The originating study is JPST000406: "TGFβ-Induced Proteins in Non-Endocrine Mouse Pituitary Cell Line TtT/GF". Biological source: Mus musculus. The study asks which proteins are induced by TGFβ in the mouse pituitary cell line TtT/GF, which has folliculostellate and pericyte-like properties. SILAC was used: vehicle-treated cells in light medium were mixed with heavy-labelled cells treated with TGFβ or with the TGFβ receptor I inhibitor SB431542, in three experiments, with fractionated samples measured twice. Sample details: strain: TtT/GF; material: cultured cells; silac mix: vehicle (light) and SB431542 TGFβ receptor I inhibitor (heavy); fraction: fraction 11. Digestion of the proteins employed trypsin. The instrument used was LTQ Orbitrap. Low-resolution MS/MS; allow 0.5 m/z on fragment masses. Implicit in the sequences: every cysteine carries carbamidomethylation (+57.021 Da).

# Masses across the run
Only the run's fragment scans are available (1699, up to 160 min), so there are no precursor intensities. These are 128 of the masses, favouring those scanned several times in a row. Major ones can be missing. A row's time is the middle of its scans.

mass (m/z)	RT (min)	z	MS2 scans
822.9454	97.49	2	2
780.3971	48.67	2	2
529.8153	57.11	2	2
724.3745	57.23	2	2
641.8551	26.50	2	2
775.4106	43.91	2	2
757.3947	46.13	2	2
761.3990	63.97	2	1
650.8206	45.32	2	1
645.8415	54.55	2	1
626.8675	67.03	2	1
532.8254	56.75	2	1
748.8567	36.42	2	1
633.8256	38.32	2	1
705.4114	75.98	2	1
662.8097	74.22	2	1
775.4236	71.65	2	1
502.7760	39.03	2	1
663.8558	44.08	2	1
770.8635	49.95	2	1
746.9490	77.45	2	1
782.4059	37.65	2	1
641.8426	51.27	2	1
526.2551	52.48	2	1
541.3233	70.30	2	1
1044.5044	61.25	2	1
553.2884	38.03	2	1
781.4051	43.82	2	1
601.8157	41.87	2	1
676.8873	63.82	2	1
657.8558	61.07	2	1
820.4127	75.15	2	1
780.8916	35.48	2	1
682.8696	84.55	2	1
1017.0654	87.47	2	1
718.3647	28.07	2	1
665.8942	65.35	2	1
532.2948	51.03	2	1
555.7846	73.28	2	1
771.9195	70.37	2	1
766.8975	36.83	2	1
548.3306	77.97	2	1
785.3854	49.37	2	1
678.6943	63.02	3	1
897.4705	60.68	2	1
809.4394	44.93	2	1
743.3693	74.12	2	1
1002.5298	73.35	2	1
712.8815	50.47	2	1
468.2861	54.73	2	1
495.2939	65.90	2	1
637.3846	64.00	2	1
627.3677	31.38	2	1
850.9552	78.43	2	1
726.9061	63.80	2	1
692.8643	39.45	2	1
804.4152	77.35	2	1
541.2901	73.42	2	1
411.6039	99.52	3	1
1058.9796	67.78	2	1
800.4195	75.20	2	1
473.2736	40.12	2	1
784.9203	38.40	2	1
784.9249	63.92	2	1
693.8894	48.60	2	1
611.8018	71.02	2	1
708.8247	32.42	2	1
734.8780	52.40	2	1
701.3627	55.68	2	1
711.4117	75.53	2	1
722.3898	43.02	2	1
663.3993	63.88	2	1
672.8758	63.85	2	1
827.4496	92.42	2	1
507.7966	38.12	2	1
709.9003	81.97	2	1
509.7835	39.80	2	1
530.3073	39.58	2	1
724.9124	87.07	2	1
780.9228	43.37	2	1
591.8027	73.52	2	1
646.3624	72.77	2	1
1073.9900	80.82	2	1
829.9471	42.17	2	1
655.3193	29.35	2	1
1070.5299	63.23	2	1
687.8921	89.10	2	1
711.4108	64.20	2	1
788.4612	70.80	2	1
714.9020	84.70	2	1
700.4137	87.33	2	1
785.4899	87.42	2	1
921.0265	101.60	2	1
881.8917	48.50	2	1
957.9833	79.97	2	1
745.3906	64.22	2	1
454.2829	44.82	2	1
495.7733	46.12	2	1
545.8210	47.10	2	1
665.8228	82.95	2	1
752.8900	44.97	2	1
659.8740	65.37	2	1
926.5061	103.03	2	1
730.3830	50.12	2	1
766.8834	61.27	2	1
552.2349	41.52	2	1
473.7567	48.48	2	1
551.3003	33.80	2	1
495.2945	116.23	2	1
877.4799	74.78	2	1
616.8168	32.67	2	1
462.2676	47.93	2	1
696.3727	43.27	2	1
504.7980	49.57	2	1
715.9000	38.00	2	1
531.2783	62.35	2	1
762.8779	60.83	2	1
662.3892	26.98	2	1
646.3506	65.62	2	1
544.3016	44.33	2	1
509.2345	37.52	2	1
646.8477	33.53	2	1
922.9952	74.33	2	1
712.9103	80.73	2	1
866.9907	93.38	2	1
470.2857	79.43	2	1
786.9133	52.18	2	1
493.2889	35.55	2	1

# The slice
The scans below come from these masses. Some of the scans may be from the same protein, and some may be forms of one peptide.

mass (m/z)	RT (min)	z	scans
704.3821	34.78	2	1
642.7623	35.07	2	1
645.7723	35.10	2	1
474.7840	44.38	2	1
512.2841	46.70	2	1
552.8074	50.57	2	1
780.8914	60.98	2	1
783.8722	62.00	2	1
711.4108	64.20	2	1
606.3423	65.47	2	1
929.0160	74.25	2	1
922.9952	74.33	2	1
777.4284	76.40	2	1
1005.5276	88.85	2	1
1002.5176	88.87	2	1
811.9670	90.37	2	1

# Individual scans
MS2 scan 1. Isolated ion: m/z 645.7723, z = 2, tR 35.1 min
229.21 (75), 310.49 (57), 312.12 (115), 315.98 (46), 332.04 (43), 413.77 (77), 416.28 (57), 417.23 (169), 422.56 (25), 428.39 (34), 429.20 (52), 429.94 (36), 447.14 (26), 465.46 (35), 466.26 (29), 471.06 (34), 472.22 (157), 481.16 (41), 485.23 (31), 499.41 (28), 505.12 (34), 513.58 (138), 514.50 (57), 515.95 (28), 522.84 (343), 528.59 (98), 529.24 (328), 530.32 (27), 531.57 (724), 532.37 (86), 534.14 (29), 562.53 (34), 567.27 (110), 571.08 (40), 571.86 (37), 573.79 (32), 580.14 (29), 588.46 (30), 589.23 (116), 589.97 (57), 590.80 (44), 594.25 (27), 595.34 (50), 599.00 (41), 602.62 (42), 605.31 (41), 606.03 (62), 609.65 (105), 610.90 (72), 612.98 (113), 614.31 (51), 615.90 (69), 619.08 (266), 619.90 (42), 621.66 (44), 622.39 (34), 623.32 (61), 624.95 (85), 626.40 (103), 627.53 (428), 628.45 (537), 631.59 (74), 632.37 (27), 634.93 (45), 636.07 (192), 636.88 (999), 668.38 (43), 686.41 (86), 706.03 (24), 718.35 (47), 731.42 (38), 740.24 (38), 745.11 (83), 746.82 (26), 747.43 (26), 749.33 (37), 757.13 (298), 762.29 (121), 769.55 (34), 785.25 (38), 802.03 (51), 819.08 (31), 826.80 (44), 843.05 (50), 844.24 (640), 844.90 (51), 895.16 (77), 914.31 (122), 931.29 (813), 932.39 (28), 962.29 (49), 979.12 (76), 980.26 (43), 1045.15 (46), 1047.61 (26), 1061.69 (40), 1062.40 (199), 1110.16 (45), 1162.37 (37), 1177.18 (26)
Fragment annotation: precursor-H2O++ (636.88), y8 (931.29), y9++ (531.57), y7 (844.24), y9-H2O++ (522.84), y4 (529.24), y9 (1062.40), y3 (472.22), y8-NH3 (914.31), b7 (762.29), y10++ (589.23), y2 (312.12), b2 (229.21), b4-H2O (429.20), b9-NH3 (962.29), a3 (332.04), y6-NH3 (740.24), b5 (534.14), y8 iso1 (932.39), y4 iso1 (530.32), b4 (447.14)
Peptide call: IDMSSNNGCMR(+6.02)
Confidence: almost certain

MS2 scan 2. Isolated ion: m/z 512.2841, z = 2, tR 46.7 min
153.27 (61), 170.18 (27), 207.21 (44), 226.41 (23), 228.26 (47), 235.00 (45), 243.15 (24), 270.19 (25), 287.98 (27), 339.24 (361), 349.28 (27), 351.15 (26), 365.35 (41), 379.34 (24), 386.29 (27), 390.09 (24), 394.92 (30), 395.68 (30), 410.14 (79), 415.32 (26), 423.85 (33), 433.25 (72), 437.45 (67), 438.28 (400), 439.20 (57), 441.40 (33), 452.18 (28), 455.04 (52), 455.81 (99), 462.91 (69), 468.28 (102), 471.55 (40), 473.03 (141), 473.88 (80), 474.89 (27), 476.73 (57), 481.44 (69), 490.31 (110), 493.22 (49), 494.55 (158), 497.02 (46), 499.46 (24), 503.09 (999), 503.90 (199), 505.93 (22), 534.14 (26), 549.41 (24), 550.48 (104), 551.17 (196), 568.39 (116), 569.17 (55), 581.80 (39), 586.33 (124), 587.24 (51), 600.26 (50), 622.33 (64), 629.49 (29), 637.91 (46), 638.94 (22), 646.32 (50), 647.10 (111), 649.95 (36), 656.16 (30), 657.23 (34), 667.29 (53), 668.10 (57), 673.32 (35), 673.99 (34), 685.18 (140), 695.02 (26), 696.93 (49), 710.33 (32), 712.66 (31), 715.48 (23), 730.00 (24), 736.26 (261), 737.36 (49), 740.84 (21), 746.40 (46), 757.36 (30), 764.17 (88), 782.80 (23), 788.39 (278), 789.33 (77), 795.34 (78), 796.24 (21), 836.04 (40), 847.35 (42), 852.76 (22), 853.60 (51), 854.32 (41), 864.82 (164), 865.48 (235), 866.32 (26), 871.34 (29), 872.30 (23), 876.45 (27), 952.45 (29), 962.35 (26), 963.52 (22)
Fragment annotation: precursor-H2O++ (503.09), y3 (438.28), y2 (339.24), y6 (736.26), y7 (865.48), y4 (551.17), b5 (473.03), b7 (685.18), b6 (586.33), y5 (622.33), y3 iso1 (439.20), b7-H2O (667.29), b6 iso1 (587.24), y6 iso1 (737.36), b8-NH3 (854.32), y8 (952.45), b8 (871.34), b3 (287.98), y7 iso1 (866.32)
Peptide call: ASENAIVWK(+6.02)
Confidence: almost certain

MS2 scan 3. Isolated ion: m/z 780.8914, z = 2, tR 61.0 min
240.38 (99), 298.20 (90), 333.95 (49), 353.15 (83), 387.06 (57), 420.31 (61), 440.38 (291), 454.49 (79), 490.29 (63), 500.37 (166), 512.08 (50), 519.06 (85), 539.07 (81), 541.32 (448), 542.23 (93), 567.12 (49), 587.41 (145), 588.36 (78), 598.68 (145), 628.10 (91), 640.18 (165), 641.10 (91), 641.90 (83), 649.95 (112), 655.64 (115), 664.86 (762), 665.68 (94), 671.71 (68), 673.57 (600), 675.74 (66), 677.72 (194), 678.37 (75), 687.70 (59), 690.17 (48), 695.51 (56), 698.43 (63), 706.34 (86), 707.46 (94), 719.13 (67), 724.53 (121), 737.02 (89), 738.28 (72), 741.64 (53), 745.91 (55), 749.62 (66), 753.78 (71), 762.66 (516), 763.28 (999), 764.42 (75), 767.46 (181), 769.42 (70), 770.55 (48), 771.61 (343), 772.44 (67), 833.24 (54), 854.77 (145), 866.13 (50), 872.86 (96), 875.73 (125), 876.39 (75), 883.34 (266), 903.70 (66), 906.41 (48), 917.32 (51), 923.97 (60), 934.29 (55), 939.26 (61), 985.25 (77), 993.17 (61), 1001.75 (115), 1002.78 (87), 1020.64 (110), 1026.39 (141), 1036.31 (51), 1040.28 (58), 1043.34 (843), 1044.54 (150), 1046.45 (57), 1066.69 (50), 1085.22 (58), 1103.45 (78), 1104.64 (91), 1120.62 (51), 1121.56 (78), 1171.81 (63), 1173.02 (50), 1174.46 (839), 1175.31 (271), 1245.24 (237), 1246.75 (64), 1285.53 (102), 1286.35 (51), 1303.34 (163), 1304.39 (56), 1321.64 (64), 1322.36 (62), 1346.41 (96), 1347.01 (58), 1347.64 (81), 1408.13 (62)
Fragment annotation: y9 (1043.34), y10 (1174.46), y12-H2O++ (664.86), y12++ (673.57), y5 (541.32), precursor-H2O++ (771.61), y4 (440.38), y10 iso1 (1175.31), y8 (883.34), y11 (1245.24), y6 (640.18), b12-H2O (1303.34), y9 iso1 (1044.54), y9-NH3 (1026.39), y13++ (724.53), y12 (1346.41), y5 iso1 (542.23), y6 iso1 (641.10), b3-H2O (298.20), y3 (353.15), b10 (1121.56), b10-H2O (1103.45), b6 (678.37), y7 (769.42), b12 (1321.64), a5 (490.29), b4 (387.06)
Peptide call: LTTAMCNEVTSLSK(+6.02)
Confidence: almost certain

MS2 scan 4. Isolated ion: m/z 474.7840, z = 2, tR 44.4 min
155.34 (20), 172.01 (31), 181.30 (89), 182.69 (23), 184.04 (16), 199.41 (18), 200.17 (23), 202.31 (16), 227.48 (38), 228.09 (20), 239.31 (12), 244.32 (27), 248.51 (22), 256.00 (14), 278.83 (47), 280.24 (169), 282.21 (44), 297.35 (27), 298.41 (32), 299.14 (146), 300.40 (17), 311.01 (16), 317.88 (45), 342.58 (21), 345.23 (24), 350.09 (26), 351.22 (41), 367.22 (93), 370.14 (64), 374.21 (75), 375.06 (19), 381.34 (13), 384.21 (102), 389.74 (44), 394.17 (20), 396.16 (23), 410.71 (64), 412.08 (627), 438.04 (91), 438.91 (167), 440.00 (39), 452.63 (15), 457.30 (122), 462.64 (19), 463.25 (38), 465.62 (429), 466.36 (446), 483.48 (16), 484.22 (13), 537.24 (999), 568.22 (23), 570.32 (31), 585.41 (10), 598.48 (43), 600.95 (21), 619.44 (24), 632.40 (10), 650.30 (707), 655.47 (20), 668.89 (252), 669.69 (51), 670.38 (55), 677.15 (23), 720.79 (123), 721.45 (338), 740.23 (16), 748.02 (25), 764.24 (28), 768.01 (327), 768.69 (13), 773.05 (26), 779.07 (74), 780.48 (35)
Fragment annotation: y5 (537.24), y6 (650.30), b5 (412.08), precursor-H2O++ (465.62), y7 (721.45), y2 (280.24), b4 (299.14), a5 (384.21), y1 (181.30), b7 (598.48), y3 (351.22), a3 (200.17)
Peptide call: GAVAIADAVR(+6.02)
Confidence: almost certain

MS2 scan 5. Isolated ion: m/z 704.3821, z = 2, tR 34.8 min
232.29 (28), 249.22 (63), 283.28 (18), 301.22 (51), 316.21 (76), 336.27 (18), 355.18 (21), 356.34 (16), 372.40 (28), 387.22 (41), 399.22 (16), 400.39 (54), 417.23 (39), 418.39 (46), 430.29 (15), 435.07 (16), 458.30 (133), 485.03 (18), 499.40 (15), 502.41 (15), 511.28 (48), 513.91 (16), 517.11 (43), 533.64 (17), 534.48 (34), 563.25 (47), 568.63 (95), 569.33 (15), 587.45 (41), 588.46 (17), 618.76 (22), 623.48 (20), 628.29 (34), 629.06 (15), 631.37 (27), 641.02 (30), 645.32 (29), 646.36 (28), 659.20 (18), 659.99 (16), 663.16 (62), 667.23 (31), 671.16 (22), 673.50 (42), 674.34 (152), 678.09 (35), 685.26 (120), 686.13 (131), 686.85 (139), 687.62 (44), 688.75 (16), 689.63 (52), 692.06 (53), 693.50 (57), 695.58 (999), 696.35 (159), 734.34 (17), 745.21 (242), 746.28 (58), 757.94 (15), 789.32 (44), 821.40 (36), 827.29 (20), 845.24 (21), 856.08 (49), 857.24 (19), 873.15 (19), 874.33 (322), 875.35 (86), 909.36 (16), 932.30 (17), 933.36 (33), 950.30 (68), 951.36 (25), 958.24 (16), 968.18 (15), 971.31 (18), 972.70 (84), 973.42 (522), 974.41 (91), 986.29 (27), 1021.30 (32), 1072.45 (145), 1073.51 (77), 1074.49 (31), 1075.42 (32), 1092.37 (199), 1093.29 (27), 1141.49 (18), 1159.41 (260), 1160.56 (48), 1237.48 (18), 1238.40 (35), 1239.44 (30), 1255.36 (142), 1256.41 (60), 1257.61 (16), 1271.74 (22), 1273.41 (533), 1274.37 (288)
Fragment annotation: precursor-H2O++ (695.58), y12 (1273.41), y9 (973.42), y8 (874.33), y12 iso1 (1274.37), y11 (1159.41), y7 (745.21), b11 (1092.37), y6 (674.34), y10 (1072.45), b12 (1255.36), y4 (458.30), y9 iso1 (974.41), y8 iso1 (875.35), y10 iso1 (1073.51), y2 (316.21), b9 (950.30), b2 (249.22), b6 (663.16), y7 iso1 (746.28), y11 iso1 (1160.56), b5-NH3 (517.11), y3 (387.22), b4-H2O (417.23), b8 (821.40), b12-NH3 (1238.40), b9-NH3 (933.36), b10 (1021.30), b11-NH3 (1075.42), b12-NH3 iso1 (1239.44), b6-H2O (645.32), b11 iso1 (1093.29), b9 iso1 (951.36)
Peptide call: K(+6.02)NSVVEASEAAYK(+6.02)
Confidence: almost certain

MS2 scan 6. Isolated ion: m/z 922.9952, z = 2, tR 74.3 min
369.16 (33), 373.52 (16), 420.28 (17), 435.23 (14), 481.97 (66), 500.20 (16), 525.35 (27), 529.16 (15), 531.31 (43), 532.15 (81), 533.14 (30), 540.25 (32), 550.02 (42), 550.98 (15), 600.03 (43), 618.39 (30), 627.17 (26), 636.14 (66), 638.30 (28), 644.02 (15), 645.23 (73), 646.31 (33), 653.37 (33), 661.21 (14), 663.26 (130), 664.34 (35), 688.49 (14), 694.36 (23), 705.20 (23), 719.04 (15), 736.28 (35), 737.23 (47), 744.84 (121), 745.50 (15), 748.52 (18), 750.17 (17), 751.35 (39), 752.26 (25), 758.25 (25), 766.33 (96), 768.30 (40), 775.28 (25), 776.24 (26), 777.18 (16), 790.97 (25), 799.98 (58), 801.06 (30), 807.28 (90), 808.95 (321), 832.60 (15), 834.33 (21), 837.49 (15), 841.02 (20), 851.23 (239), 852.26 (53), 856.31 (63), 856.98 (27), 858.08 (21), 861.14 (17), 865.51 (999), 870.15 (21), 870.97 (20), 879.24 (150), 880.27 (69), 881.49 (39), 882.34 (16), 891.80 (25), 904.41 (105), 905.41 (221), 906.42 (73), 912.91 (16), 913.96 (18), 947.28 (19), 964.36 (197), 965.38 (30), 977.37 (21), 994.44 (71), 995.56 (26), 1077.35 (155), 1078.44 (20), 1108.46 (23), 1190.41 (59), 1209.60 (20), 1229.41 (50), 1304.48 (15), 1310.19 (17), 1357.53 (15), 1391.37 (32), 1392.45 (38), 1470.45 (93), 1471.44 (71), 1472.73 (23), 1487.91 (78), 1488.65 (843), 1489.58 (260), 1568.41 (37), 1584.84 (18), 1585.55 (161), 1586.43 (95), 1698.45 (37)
Fragment annotation: y15++ (865.51), y13 (1488.65), y14++ (808.95), y13 iso1 (1489.58), y7 (851.23), y8 (964.36), b14 (1585.55), y9 (1077.35), y13++ (744.84), b14 iso1 (1586.43), b9 (994.44), y5 (636.14), y10 (1190.41), y7 iso1 (852.26), y6 (737.23), b7 (768.30), b7-NH3 (751.35), y8 iso1 (965.38), b6-NH3 (638.30), b9 iso1 (995.56), a6 (627.17), b10 (1108.46), b9-NH3 (977.37), b11 (1209.60), y9 iso1 (1078.44)
Peptide call: DLKPSNLLLNTTCDLK
Confidence: more likely than not
Alternative assignments: DLKPSNLLINTTCDLK (less likely)
These differ only by I and L, which have the same mass.

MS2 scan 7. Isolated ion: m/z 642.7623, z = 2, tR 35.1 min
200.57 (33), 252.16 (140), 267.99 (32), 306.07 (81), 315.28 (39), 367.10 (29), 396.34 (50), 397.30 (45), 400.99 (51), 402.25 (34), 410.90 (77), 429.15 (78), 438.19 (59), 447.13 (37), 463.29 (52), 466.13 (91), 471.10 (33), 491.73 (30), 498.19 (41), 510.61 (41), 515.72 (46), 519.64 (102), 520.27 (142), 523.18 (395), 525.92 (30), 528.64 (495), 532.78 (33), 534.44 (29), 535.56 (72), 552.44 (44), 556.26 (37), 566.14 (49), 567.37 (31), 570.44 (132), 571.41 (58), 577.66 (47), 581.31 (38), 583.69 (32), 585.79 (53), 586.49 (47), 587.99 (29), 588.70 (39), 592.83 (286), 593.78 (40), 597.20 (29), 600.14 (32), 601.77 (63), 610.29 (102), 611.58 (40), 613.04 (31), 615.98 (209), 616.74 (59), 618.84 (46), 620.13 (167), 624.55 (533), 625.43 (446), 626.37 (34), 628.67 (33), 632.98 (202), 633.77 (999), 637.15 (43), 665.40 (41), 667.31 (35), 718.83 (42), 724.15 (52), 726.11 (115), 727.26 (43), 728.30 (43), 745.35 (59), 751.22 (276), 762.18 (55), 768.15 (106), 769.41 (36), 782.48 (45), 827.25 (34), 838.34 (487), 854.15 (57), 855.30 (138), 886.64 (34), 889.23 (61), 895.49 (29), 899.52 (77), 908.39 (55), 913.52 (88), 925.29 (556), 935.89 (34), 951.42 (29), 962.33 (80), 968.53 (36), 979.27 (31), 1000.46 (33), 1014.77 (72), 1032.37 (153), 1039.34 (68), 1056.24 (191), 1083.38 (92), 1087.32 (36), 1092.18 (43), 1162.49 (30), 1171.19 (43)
Relative to scan 1, this peptide measures about 6.02 Da lighter. Shared peaks include that scan's b4 and b7. Moved by the same mass: that scan's y2 to 306.07, y3 to 466.13, y4 to 523.18, y7 to 838.34, y8 to 925.29.
Fragment annotation: precursor-H2O++ (633.77), y8 (925.29), y9++ (528.64), y7 (838.34), y4 (523.18), y6 (751.22), y9 (1056.24), y5-NH3 (620.13), y9-H2O++ (519.64), y3 (466.13), y2 (306.07), b9-NH3 (962.33), b4-H2O (429.15), y9-NH3 (1039.34), b7 (762.18), y5 (637.15), b4 (447.13), b9 (979.27)
Peptide call: IDMSSNNGCMR
Confidence: almost certain

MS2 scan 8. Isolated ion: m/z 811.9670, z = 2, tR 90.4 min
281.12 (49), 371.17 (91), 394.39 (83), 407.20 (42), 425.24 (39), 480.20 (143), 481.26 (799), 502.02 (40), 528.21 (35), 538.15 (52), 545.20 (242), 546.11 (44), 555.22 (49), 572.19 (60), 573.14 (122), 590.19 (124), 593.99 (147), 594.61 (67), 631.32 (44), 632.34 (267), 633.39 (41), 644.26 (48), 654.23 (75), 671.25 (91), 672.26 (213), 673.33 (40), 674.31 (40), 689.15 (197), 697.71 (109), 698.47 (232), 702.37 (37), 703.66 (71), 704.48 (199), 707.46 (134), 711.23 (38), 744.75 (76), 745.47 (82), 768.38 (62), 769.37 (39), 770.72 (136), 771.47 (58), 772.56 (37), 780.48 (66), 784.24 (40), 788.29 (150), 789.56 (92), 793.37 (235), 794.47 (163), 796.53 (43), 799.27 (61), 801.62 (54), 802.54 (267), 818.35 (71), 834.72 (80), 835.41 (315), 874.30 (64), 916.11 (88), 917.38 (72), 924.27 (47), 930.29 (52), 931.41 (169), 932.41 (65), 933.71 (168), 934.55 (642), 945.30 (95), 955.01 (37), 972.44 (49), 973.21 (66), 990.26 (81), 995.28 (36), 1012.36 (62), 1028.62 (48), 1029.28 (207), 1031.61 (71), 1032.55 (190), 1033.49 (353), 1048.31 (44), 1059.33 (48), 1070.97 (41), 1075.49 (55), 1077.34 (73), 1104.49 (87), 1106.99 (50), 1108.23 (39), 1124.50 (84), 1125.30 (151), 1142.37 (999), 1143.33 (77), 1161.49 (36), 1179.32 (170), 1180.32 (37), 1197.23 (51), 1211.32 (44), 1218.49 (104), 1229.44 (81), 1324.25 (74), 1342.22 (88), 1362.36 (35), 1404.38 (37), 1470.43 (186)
Fragment annotation: b11 (1142.37), y4 (481.26), y8 (934.55), y9 (1033.49), y7 (835.41), b7-NH3 (672.26), b10 (1029.28), b7 (689.15), b14 (1470.43), b11-NH3 (1125.30), b8 (788.29), y5 (593.99), y6 (707.46), b6 (590.19), b6-NH3 (573.14), y11 (1218.49), b7-H2O (671.25), b9 (916.11), y10 (1104.49), b11-H2O (1124.50), b12 (1229.44), b11 iso1 (1143.33), y8-NH3 (917.38), y7-NH3 (818.35), b10-NH3 (1012.36), b6-H2O (572.19), y2 (281.12), y12++ (674.31), b5-NH3 (502.02), b7-NH3 iso1 (673.33)
Peptide call: AFGENAVVQLISLQK(+6.02)
Confidence: almost certain

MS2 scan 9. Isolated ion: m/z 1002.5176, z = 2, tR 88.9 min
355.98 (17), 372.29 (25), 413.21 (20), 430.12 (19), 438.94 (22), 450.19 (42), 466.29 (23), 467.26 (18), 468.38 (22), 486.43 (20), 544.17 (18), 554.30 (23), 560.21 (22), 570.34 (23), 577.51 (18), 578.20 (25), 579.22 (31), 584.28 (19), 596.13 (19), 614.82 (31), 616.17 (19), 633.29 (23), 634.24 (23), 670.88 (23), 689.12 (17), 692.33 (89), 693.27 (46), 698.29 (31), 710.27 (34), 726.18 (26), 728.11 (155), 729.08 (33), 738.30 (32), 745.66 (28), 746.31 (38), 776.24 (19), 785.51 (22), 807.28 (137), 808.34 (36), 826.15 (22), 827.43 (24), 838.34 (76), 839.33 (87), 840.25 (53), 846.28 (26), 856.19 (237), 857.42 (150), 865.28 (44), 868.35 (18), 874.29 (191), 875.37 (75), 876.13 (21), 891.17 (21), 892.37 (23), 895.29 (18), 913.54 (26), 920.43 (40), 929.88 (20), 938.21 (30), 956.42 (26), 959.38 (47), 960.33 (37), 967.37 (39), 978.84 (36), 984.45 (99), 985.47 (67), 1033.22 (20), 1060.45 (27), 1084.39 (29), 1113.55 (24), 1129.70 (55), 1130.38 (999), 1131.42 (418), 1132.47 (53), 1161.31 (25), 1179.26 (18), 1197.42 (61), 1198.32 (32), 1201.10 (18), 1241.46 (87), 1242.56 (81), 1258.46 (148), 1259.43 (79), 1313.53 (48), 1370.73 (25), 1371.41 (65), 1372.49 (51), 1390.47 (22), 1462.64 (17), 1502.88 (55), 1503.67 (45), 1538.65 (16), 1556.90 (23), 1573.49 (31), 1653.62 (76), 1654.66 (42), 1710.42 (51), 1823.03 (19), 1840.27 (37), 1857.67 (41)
Fragment annotation: y10 (1130.38), y10 iso1 (1131.42), b10-H2O (856.19), b10 (874.29), b9-H2O (728.11), y11 (1258.46), y7 (807.28), y6 (692.33), y11-NH3 (1241.46), y11-NH3 iso1 (1242.56), y11 iso1 (1259.43), b17 (1653.62), b10 iso1 (875.37), b13 (1197.42), y6 iso1 (693.27), b17 iso1 (1654.66), y4 (450.19), y8 (920.43), b9 (746.31), y7 iso1 (808.34), b9-H2O iso1 (729.08), b13 iso1 (1198.32), b12 (1084.39), y5 (578.20), y5-H2O (560.21), y9 (1033.22)
Peptide call: AGGSASAMLQPLLDNQVGFK
Confidence: almost certain

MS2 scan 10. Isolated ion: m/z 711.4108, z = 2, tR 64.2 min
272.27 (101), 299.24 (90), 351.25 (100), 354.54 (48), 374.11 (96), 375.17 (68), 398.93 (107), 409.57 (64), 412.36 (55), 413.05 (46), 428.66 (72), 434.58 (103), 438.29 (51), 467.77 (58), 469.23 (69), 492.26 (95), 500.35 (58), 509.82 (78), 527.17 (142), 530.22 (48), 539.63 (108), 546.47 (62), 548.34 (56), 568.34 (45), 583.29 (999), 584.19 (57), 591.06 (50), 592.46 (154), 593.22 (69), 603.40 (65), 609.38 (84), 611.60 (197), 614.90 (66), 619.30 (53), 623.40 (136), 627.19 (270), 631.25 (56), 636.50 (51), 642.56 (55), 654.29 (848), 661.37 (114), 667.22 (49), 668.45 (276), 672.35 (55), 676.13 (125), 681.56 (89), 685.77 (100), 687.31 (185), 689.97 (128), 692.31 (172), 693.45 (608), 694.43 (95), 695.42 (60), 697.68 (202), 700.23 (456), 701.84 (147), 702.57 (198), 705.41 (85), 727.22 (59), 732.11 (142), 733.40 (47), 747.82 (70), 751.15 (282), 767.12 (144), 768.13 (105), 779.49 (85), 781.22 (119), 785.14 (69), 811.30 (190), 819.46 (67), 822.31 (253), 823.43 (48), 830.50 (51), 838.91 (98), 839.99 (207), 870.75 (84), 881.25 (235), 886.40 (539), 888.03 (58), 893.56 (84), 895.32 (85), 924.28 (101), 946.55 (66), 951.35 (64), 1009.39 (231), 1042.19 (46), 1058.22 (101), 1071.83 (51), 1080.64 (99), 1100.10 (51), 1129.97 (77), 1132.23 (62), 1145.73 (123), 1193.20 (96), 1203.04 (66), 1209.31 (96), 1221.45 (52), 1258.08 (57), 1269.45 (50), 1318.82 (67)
Fragment annotation: y5 (583.29), y6 (654.29), b7-NH3 (751.15), b8-NH3 (822.31), y8 (881.25), y9 (1009.39), precursor-H2O++ (702.57), y7 (767.12), y3 (398.93), y10 (1080.64), y11 (1209.31), y5 iso1 (584.19), b12 (1269.45), b8-NH3 iso1 (823.43), b4 (413.05)
Peptide call: LVEAQNIAPSFVK(+6.02)
Confidence: almost certain

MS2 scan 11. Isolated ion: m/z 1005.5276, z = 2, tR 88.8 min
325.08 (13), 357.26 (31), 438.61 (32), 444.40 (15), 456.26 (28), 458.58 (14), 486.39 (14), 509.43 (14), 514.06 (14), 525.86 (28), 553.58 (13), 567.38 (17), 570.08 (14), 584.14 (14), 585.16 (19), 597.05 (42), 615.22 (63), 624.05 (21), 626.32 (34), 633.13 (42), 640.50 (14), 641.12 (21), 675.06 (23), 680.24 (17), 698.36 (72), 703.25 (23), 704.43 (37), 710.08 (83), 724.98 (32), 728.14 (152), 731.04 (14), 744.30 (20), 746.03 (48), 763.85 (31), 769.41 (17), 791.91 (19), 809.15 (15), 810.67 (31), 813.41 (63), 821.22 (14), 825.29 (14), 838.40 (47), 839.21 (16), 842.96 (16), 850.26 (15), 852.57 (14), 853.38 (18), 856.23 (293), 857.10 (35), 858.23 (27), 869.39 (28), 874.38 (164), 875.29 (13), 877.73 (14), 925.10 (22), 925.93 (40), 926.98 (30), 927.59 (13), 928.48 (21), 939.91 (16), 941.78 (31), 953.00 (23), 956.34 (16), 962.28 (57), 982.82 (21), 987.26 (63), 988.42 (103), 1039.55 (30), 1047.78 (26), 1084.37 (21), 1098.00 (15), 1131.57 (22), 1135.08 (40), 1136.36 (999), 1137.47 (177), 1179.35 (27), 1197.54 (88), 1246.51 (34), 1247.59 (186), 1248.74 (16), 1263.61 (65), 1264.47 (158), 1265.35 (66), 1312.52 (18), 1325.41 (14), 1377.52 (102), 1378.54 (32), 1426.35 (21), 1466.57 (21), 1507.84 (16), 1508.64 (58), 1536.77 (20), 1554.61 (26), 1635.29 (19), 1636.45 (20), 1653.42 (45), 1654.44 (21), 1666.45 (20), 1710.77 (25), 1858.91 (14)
Compared with scan 9, this peptide measures about 6.02 Da heavier. The peaks in common include that scan's b10, b12 and b13. Shifted by that mass: that scan's y4 to 456.26, y6 to 698.36, y7 to 813.41, y9 to 1039.55, y10 to 1136.36.
Fragment annotation: y10 (1136.36), b10-H2O (856.23), y11-NH3 (1247.59), y10 iso1 (1137.47), b10 (874.38), y11 (1264.47), b9-H2O (728.14), y12 (1377.52), b13 (1197.54), y6 (698.36), y11 iso1 (1265.35), b8-H2O (615.22), y7 (813.41), y13 (1508.64), b8 (633.13), y11-H2O (1246.51), y12 iso1 (1378.54), y3 (357.26), y9 (1039.55), y16++ (869.39), y4 (456.26), b13-H2O (1179.35), b16 (1554.61), b18 (1710.77), b15 (1426.35), b12 (1084.37), b16-H2O (1536.77), y11-NH3 iso1 (1248.74), b10 iso1 (875.29)
Peptide call: AGGSASAMLQPLLDNQVGFK(+6.02)
Confidence: almost certain

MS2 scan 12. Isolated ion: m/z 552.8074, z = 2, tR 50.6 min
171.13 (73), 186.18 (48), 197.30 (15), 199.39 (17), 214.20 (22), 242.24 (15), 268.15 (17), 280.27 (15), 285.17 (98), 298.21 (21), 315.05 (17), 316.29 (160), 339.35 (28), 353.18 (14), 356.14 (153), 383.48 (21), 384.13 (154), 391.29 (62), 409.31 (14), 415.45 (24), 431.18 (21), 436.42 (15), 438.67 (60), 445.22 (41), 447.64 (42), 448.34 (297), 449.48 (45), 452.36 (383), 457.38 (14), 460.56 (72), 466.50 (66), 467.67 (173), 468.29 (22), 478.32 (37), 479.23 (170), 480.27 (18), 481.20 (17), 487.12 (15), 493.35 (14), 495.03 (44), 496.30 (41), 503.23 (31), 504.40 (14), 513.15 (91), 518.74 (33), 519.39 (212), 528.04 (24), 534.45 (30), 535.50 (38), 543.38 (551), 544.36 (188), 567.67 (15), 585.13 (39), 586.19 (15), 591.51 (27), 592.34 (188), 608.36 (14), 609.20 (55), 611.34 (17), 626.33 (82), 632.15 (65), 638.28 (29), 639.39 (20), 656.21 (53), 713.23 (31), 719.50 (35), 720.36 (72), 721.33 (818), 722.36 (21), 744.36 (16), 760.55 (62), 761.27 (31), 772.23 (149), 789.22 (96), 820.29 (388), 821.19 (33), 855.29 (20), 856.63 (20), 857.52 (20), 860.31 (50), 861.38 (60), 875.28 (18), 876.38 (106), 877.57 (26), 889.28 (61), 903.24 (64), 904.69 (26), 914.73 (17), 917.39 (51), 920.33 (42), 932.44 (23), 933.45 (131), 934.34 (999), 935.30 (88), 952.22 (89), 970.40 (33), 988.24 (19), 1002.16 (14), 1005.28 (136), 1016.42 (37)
Fragment annotation: y7 (934.34), y5 (721.33), precursor-H2O++ (543.38), y6 (820.29), y4 (592.34), y7++ (467.67), y3 (479.23), y2 (316.29), b4 (384.13), a4 (356.14), b7-NH3 (772.23), y8 (1005.28), b3 (285.17), b7 (789.22), b5 (513.15), b8 (952.22), y7 iso1 (935.30), b6 (626.33), b2 (171.13), b6-NH3 (609.20), y7-NH3 (917.39), b5-NH3 (496.30), y6 iso1 (821.19), y5 iso1 (722.36), y2-H2O (298.21), y3 iso1 (480.27)
Peptide call: VANVELYYK(+6.02)
Confidence: almost certain

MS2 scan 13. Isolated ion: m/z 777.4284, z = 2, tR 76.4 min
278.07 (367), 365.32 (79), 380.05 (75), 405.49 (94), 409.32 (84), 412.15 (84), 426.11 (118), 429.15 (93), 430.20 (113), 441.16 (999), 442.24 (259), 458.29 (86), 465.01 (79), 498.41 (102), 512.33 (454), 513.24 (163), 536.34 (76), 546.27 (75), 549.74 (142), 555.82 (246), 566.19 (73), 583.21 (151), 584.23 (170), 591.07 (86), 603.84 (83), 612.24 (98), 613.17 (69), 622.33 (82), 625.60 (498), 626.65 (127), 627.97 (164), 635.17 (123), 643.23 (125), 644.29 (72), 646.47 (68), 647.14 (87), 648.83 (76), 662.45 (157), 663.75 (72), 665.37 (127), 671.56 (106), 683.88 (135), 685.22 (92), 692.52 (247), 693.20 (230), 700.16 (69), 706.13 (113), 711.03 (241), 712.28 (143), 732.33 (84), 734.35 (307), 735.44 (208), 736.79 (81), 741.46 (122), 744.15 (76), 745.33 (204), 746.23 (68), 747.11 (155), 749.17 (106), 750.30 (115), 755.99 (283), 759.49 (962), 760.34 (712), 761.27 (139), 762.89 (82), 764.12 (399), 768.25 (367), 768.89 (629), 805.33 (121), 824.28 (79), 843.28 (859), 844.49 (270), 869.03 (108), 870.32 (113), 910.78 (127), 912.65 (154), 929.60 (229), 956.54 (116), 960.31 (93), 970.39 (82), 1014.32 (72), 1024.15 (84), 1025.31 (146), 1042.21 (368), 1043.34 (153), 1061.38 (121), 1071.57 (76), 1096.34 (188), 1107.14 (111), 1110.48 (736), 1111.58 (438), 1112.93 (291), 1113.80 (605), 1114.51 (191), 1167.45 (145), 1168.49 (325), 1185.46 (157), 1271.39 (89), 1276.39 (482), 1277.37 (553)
Fragment annotation: y3 (441.16), y7 (843.28), y10 (1110.48), b13 (1276.39), y4 (512.33), y10 iso1 (1111.58), b11 (1042.21), y2 (278.07), precursor-H2O++ (768.25), y3 iso1 (442.24), y13++ (692.52), y10++ (555.82), b8-H2O (693.20), y11++ (584.23), y12++ (627.97), y4 iso1 (513.24), b11 iso1 (1043.34), y11 (1167.45), b5-H2O (426.11), y8 (956.54), a11 (1014.32)
Peptide call: VAESGPGLAFIAYPR(+6.02)
Confidence: almost certain

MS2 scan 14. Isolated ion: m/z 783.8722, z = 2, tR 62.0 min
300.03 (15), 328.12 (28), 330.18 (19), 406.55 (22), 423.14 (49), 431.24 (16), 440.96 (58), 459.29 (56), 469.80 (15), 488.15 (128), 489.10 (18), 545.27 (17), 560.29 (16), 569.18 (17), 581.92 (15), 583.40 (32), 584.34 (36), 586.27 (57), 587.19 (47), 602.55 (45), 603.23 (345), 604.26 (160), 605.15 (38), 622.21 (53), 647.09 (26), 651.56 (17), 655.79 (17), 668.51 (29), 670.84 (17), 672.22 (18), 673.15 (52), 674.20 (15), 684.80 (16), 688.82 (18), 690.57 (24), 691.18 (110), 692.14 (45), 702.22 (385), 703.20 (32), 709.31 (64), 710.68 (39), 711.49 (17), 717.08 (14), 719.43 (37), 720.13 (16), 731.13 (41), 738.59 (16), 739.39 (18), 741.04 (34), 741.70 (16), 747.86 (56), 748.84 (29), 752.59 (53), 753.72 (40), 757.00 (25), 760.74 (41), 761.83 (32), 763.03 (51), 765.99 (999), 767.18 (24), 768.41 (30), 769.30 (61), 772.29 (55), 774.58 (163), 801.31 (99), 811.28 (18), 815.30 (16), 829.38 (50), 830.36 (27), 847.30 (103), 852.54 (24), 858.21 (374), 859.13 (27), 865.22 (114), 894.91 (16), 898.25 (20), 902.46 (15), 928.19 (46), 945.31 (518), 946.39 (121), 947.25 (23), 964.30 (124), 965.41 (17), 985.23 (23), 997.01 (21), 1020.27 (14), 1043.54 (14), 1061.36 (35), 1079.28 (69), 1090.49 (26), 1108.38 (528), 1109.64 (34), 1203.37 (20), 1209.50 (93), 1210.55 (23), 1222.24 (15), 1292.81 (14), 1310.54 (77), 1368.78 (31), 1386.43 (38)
Fragment annotation: b8 (765.99), y9 (1108.38), y8 (945.31), y5 (702.22), y7 (858.21), y4 (603.23), precursor-H2O++ (774.58), y3 (488.15), b10 (964.30), b9 (865.22), b7-H2O (691.18), b9-H2O (847.30), y6 (801.31), y10 (1209.50), y11 (1310.54), b11 (1079.28), b7 (709.31), b5-H2O (440.96), b5 (459.29), b6 (622.21), b13 (1386.43), b11-H2O (1061.36), y5 iso1 (703.20), y2 (328.12), y7 iso1 (859.13), y9-H2O (1090.49), b8 iso1 (767.18), y10 iso1 (1210.55), y3 iso1 (489.10), b10 iso1 (965.41)
Peptide call: AGQTTYSGVVDCFR(+6.02)
Confidence: almost certain

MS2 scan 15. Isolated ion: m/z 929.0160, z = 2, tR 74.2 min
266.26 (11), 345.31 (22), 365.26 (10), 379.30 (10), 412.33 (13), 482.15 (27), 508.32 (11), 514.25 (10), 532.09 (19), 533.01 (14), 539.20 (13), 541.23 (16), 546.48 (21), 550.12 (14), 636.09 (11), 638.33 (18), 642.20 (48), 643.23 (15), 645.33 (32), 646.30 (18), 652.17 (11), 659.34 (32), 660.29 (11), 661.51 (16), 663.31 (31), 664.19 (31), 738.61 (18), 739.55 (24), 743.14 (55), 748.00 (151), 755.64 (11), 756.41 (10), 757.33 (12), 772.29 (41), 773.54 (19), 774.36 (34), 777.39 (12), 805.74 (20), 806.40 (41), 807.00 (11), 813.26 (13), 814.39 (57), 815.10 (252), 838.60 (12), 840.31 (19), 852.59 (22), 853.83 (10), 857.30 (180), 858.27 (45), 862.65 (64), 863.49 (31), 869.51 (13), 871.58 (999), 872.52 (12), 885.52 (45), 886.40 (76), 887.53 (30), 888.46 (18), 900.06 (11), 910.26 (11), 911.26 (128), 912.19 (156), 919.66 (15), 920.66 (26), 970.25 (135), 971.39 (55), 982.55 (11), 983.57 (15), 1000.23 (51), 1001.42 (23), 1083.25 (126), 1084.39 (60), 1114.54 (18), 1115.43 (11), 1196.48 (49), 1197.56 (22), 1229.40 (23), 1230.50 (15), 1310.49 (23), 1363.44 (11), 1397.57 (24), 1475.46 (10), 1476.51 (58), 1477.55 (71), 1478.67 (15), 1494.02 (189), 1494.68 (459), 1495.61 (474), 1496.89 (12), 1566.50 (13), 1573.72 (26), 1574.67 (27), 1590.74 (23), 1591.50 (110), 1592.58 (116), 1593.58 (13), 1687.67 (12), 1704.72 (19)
Fragment annotation: y15++ (871.58), y13 iso1 (1495.61), y13 (1494.68), y14++ (815.10), y7 (857.30), y13++ (748.00), y8 (970.25), y9 (1083.25), b14 iso1 (1592.58), b14 (1591.50), y13-NH3 (1477.55), y9 iso1 (1084.39), y8 iso1 (971.39), y6 (743.14), b9 (1000.23), y10 (1196.48), y5 (642.20), y7 iso1 (858.27), b7 (774.36), b14-H2O (1573.72), y12 (1397.57), y11 (1310.49), b9 iso1 (1001.42), y13-NH3 iso1 (1478.67)
Peptide call: DLK(+6.02)PSNLLLNTTCDLK(+6.02)
Confidence: more likely than not
Alternative assignments: DLK(+6.02)PSNLLINTTCDLK(+6.02) (less likely)
These differ only by I and L, which have the same mass.

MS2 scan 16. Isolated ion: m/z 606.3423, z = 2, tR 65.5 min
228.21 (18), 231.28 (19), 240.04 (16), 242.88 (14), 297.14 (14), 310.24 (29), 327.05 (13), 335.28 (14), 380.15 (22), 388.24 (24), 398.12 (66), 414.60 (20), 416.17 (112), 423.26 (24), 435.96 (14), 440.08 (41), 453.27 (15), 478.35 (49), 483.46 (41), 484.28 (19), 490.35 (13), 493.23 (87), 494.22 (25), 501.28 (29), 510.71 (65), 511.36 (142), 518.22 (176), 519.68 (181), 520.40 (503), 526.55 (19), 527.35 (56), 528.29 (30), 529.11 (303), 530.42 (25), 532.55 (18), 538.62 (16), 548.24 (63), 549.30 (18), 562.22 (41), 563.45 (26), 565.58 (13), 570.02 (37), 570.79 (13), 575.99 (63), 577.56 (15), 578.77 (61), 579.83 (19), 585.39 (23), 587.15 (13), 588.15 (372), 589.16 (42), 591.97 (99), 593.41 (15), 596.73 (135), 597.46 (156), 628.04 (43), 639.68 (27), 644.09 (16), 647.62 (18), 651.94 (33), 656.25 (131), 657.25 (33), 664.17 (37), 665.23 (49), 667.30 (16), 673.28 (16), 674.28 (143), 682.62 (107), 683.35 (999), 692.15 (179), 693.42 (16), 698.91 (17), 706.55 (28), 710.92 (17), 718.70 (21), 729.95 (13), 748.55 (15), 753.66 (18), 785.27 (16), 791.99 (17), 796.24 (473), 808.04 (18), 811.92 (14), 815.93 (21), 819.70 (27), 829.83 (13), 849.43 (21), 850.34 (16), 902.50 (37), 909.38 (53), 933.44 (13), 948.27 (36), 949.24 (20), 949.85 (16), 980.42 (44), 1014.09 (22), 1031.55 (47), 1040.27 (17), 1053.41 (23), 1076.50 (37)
Fragment annotation: y5 (683.35), y4 (520.40), y6 (796.24), b6 (529.11), b7 (692.15), y9-H2O++ (518.22), precursor-H2O++ (597.46), b7-H2O (674.28), b5 (416.17), b5-H2O (398.12), y7 (909.38), y5-H2O (665.23), b10 (1031.55), a7 (664.17), b9 (902.50), y3 (423.26), y9 (1053.41)
Peptide call: ASSGLLYPLER(+6.02)
Confidence: almost certain

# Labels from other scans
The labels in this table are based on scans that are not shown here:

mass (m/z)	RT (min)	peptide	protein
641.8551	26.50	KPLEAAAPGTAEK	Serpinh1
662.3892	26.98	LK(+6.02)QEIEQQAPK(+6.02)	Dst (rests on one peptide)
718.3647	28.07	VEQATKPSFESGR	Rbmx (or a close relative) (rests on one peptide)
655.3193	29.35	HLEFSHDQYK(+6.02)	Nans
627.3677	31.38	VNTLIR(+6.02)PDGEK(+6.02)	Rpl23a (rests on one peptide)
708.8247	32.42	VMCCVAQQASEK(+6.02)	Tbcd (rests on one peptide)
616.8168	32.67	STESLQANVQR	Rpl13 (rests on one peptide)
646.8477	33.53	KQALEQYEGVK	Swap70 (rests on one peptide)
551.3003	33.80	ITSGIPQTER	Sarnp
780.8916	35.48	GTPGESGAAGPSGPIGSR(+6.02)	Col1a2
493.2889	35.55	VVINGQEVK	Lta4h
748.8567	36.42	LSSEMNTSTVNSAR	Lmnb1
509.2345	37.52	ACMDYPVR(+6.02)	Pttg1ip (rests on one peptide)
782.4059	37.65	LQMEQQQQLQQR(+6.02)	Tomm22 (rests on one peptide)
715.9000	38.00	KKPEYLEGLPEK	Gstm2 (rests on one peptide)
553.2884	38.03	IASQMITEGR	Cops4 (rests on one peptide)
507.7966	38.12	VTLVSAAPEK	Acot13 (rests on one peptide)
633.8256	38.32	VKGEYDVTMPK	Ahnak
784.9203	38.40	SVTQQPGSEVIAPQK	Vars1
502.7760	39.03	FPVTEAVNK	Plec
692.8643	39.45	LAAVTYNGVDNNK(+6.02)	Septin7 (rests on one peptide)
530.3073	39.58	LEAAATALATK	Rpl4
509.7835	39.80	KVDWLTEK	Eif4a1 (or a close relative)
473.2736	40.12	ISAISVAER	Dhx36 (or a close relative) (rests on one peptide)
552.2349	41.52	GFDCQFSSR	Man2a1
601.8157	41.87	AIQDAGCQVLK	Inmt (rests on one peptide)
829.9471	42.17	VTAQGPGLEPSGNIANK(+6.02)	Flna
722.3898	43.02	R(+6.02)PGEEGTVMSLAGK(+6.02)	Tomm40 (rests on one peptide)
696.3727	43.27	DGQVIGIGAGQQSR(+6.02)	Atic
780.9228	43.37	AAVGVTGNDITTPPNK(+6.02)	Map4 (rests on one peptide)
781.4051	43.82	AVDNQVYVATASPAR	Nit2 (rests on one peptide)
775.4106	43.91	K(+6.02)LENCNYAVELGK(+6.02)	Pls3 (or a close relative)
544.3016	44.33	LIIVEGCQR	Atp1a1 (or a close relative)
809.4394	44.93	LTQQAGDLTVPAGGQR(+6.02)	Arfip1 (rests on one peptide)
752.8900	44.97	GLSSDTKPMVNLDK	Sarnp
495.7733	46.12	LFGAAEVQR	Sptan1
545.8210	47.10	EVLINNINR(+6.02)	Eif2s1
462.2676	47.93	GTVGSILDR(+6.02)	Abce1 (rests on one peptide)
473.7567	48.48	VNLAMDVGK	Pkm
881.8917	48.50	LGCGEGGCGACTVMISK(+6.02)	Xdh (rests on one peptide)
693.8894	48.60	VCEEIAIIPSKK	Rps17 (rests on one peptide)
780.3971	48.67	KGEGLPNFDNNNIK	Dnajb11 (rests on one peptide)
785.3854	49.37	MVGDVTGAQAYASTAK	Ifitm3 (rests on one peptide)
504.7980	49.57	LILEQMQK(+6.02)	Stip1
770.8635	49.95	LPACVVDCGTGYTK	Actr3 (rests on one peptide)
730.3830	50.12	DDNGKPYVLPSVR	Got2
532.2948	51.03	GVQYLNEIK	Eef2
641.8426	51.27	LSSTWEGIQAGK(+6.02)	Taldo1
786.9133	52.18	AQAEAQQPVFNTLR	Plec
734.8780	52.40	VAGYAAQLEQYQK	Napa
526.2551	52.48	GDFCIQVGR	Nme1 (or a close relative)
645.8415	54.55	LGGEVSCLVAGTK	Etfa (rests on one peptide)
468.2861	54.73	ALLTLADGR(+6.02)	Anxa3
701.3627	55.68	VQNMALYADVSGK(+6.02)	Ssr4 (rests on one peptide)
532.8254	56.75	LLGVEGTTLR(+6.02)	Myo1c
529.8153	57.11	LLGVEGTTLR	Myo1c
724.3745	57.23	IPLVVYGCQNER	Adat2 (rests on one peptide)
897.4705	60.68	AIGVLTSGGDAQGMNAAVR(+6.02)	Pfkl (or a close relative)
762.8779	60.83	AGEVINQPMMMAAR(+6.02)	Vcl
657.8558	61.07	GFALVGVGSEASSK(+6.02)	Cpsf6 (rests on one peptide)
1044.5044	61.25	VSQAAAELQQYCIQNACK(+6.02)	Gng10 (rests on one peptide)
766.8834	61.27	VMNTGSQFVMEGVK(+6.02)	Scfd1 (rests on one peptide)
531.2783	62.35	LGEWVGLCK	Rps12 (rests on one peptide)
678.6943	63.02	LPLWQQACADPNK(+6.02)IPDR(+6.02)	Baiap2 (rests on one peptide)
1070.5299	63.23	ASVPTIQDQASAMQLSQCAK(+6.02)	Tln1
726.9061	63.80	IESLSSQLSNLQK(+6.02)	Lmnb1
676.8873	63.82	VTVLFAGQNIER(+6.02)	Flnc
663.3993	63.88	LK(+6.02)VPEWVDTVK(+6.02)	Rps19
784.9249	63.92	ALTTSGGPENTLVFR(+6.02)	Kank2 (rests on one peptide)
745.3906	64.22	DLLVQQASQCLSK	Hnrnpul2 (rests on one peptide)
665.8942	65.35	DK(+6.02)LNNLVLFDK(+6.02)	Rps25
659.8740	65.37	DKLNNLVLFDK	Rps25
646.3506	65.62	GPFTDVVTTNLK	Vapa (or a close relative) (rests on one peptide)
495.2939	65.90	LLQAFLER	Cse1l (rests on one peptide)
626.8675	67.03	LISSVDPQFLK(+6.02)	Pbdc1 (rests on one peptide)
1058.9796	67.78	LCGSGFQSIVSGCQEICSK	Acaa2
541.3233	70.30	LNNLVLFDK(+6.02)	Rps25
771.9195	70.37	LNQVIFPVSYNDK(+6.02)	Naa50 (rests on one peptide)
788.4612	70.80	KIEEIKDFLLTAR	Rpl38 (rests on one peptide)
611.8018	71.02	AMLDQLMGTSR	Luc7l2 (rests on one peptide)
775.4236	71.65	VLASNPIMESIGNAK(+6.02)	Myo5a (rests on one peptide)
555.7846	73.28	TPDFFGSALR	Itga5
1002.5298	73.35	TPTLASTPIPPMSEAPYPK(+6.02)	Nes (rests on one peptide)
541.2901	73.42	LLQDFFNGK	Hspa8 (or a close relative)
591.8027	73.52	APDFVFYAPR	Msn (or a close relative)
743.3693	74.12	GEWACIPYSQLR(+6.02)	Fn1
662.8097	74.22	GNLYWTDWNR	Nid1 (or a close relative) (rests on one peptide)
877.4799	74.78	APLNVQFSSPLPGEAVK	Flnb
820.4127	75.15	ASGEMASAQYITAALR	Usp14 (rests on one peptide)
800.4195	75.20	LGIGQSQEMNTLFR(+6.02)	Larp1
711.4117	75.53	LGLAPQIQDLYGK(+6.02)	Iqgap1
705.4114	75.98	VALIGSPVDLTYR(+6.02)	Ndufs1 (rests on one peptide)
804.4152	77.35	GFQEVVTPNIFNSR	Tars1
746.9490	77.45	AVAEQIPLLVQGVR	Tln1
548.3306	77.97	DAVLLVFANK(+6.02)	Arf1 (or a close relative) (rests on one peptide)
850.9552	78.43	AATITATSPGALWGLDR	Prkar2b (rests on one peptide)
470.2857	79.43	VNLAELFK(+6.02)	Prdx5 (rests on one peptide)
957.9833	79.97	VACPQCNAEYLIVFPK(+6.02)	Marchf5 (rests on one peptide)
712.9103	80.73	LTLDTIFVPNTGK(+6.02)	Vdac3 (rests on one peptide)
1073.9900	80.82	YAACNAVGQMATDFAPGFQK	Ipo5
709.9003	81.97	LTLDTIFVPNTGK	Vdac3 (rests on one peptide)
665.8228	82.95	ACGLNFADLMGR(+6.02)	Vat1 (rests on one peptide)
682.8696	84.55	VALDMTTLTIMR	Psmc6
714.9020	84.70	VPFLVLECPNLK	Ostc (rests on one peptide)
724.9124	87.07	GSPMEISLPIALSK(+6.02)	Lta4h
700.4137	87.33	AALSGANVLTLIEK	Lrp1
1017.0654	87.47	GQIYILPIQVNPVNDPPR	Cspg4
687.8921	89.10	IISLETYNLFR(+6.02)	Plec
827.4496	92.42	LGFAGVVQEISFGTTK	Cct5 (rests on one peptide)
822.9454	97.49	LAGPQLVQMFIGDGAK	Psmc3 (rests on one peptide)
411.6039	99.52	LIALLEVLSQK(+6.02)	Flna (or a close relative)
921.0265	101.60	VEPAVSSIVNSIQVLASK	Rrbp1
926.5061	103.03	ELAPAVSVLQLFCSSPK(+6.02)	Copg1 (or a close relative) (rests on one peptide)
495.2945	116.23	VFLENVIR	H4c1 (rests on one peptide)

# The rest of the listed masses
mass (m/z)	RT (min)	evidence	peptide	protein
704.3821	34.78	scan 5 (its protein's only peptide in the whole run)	K(+6.02)NSVVEASEAAYK(+6.02)	Ywhah (rests on one peptide)
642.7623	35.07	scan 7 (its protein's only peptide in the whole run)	IDMSSNNGCMR	Eprs1 (rests on one peptide)
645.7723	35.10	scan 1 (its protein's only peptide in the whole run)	IDMSSNNGCMR(+6.02)	Eprs1 (rests on one peptide)
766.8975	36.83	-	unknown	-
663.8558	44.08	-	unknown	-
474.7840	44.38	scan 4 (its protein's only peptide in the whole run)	GAVAIADAVR(+6.02)	Rangap1 (rests on one peptide)
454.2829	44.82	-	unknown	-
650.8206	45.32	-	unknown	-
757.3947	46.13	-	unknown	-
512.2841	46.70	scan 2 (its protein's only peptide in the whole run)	ASENAIVWK(+6.02)	Ap2m1 (rests on one peptide)
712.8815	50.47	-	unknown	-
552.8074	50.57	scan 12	VANVELYYK(+6.02)	Cltc
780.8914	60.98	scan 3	LTTAMCNEVTSLSK(+6.02)	Fam114a1
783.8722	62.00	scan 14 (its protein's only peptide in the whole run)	AGQTTYSGVVDCFR(+6.02)	Slc25a12 (rests on one peptide)
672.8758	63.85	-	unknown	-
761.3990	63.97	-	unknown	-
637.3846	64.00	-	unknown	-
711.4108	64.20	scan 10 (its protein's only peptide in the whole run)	LVEAQNIAPSFVK(+6.02)	Yme1l1 (rests on one peptide)
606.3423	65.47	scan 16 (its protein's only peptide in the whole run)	ASSGLLYPLER(+6.02)	Ssrp1 (rests on one peptide)
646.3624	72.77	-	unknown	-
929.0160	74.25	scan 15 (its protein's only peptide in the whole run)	DLK(+6.02)PSNLLLNTTCDLK(+6.02) (I or L uncertain)	Mapk1 (or a close relative) (rests on one peptide)
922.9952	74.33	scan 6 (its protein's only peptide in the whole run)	DLKPSNLLLNTTCDLK (I or L uncertain)	Mapk1 (or a close relative) (rests on one peptide)
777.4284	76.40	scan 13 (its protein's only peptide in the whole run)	VAESGPGLAFIAYPR(+6.02)	Slc6a13 (or a close relative) (rests on one peptide)
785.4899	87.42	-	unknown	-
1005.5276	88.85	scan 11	AGGSASAMLQPLLDNQVGFK(+6.02)	Psmb1
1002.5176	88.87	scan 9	AGGSASAMLQPLLDNQVGFK	Psmb1
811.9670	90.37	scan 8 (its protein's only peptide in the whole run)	AFGENAVVQLISLQK(+6.02)	Vwa5a (rests on one peptide)
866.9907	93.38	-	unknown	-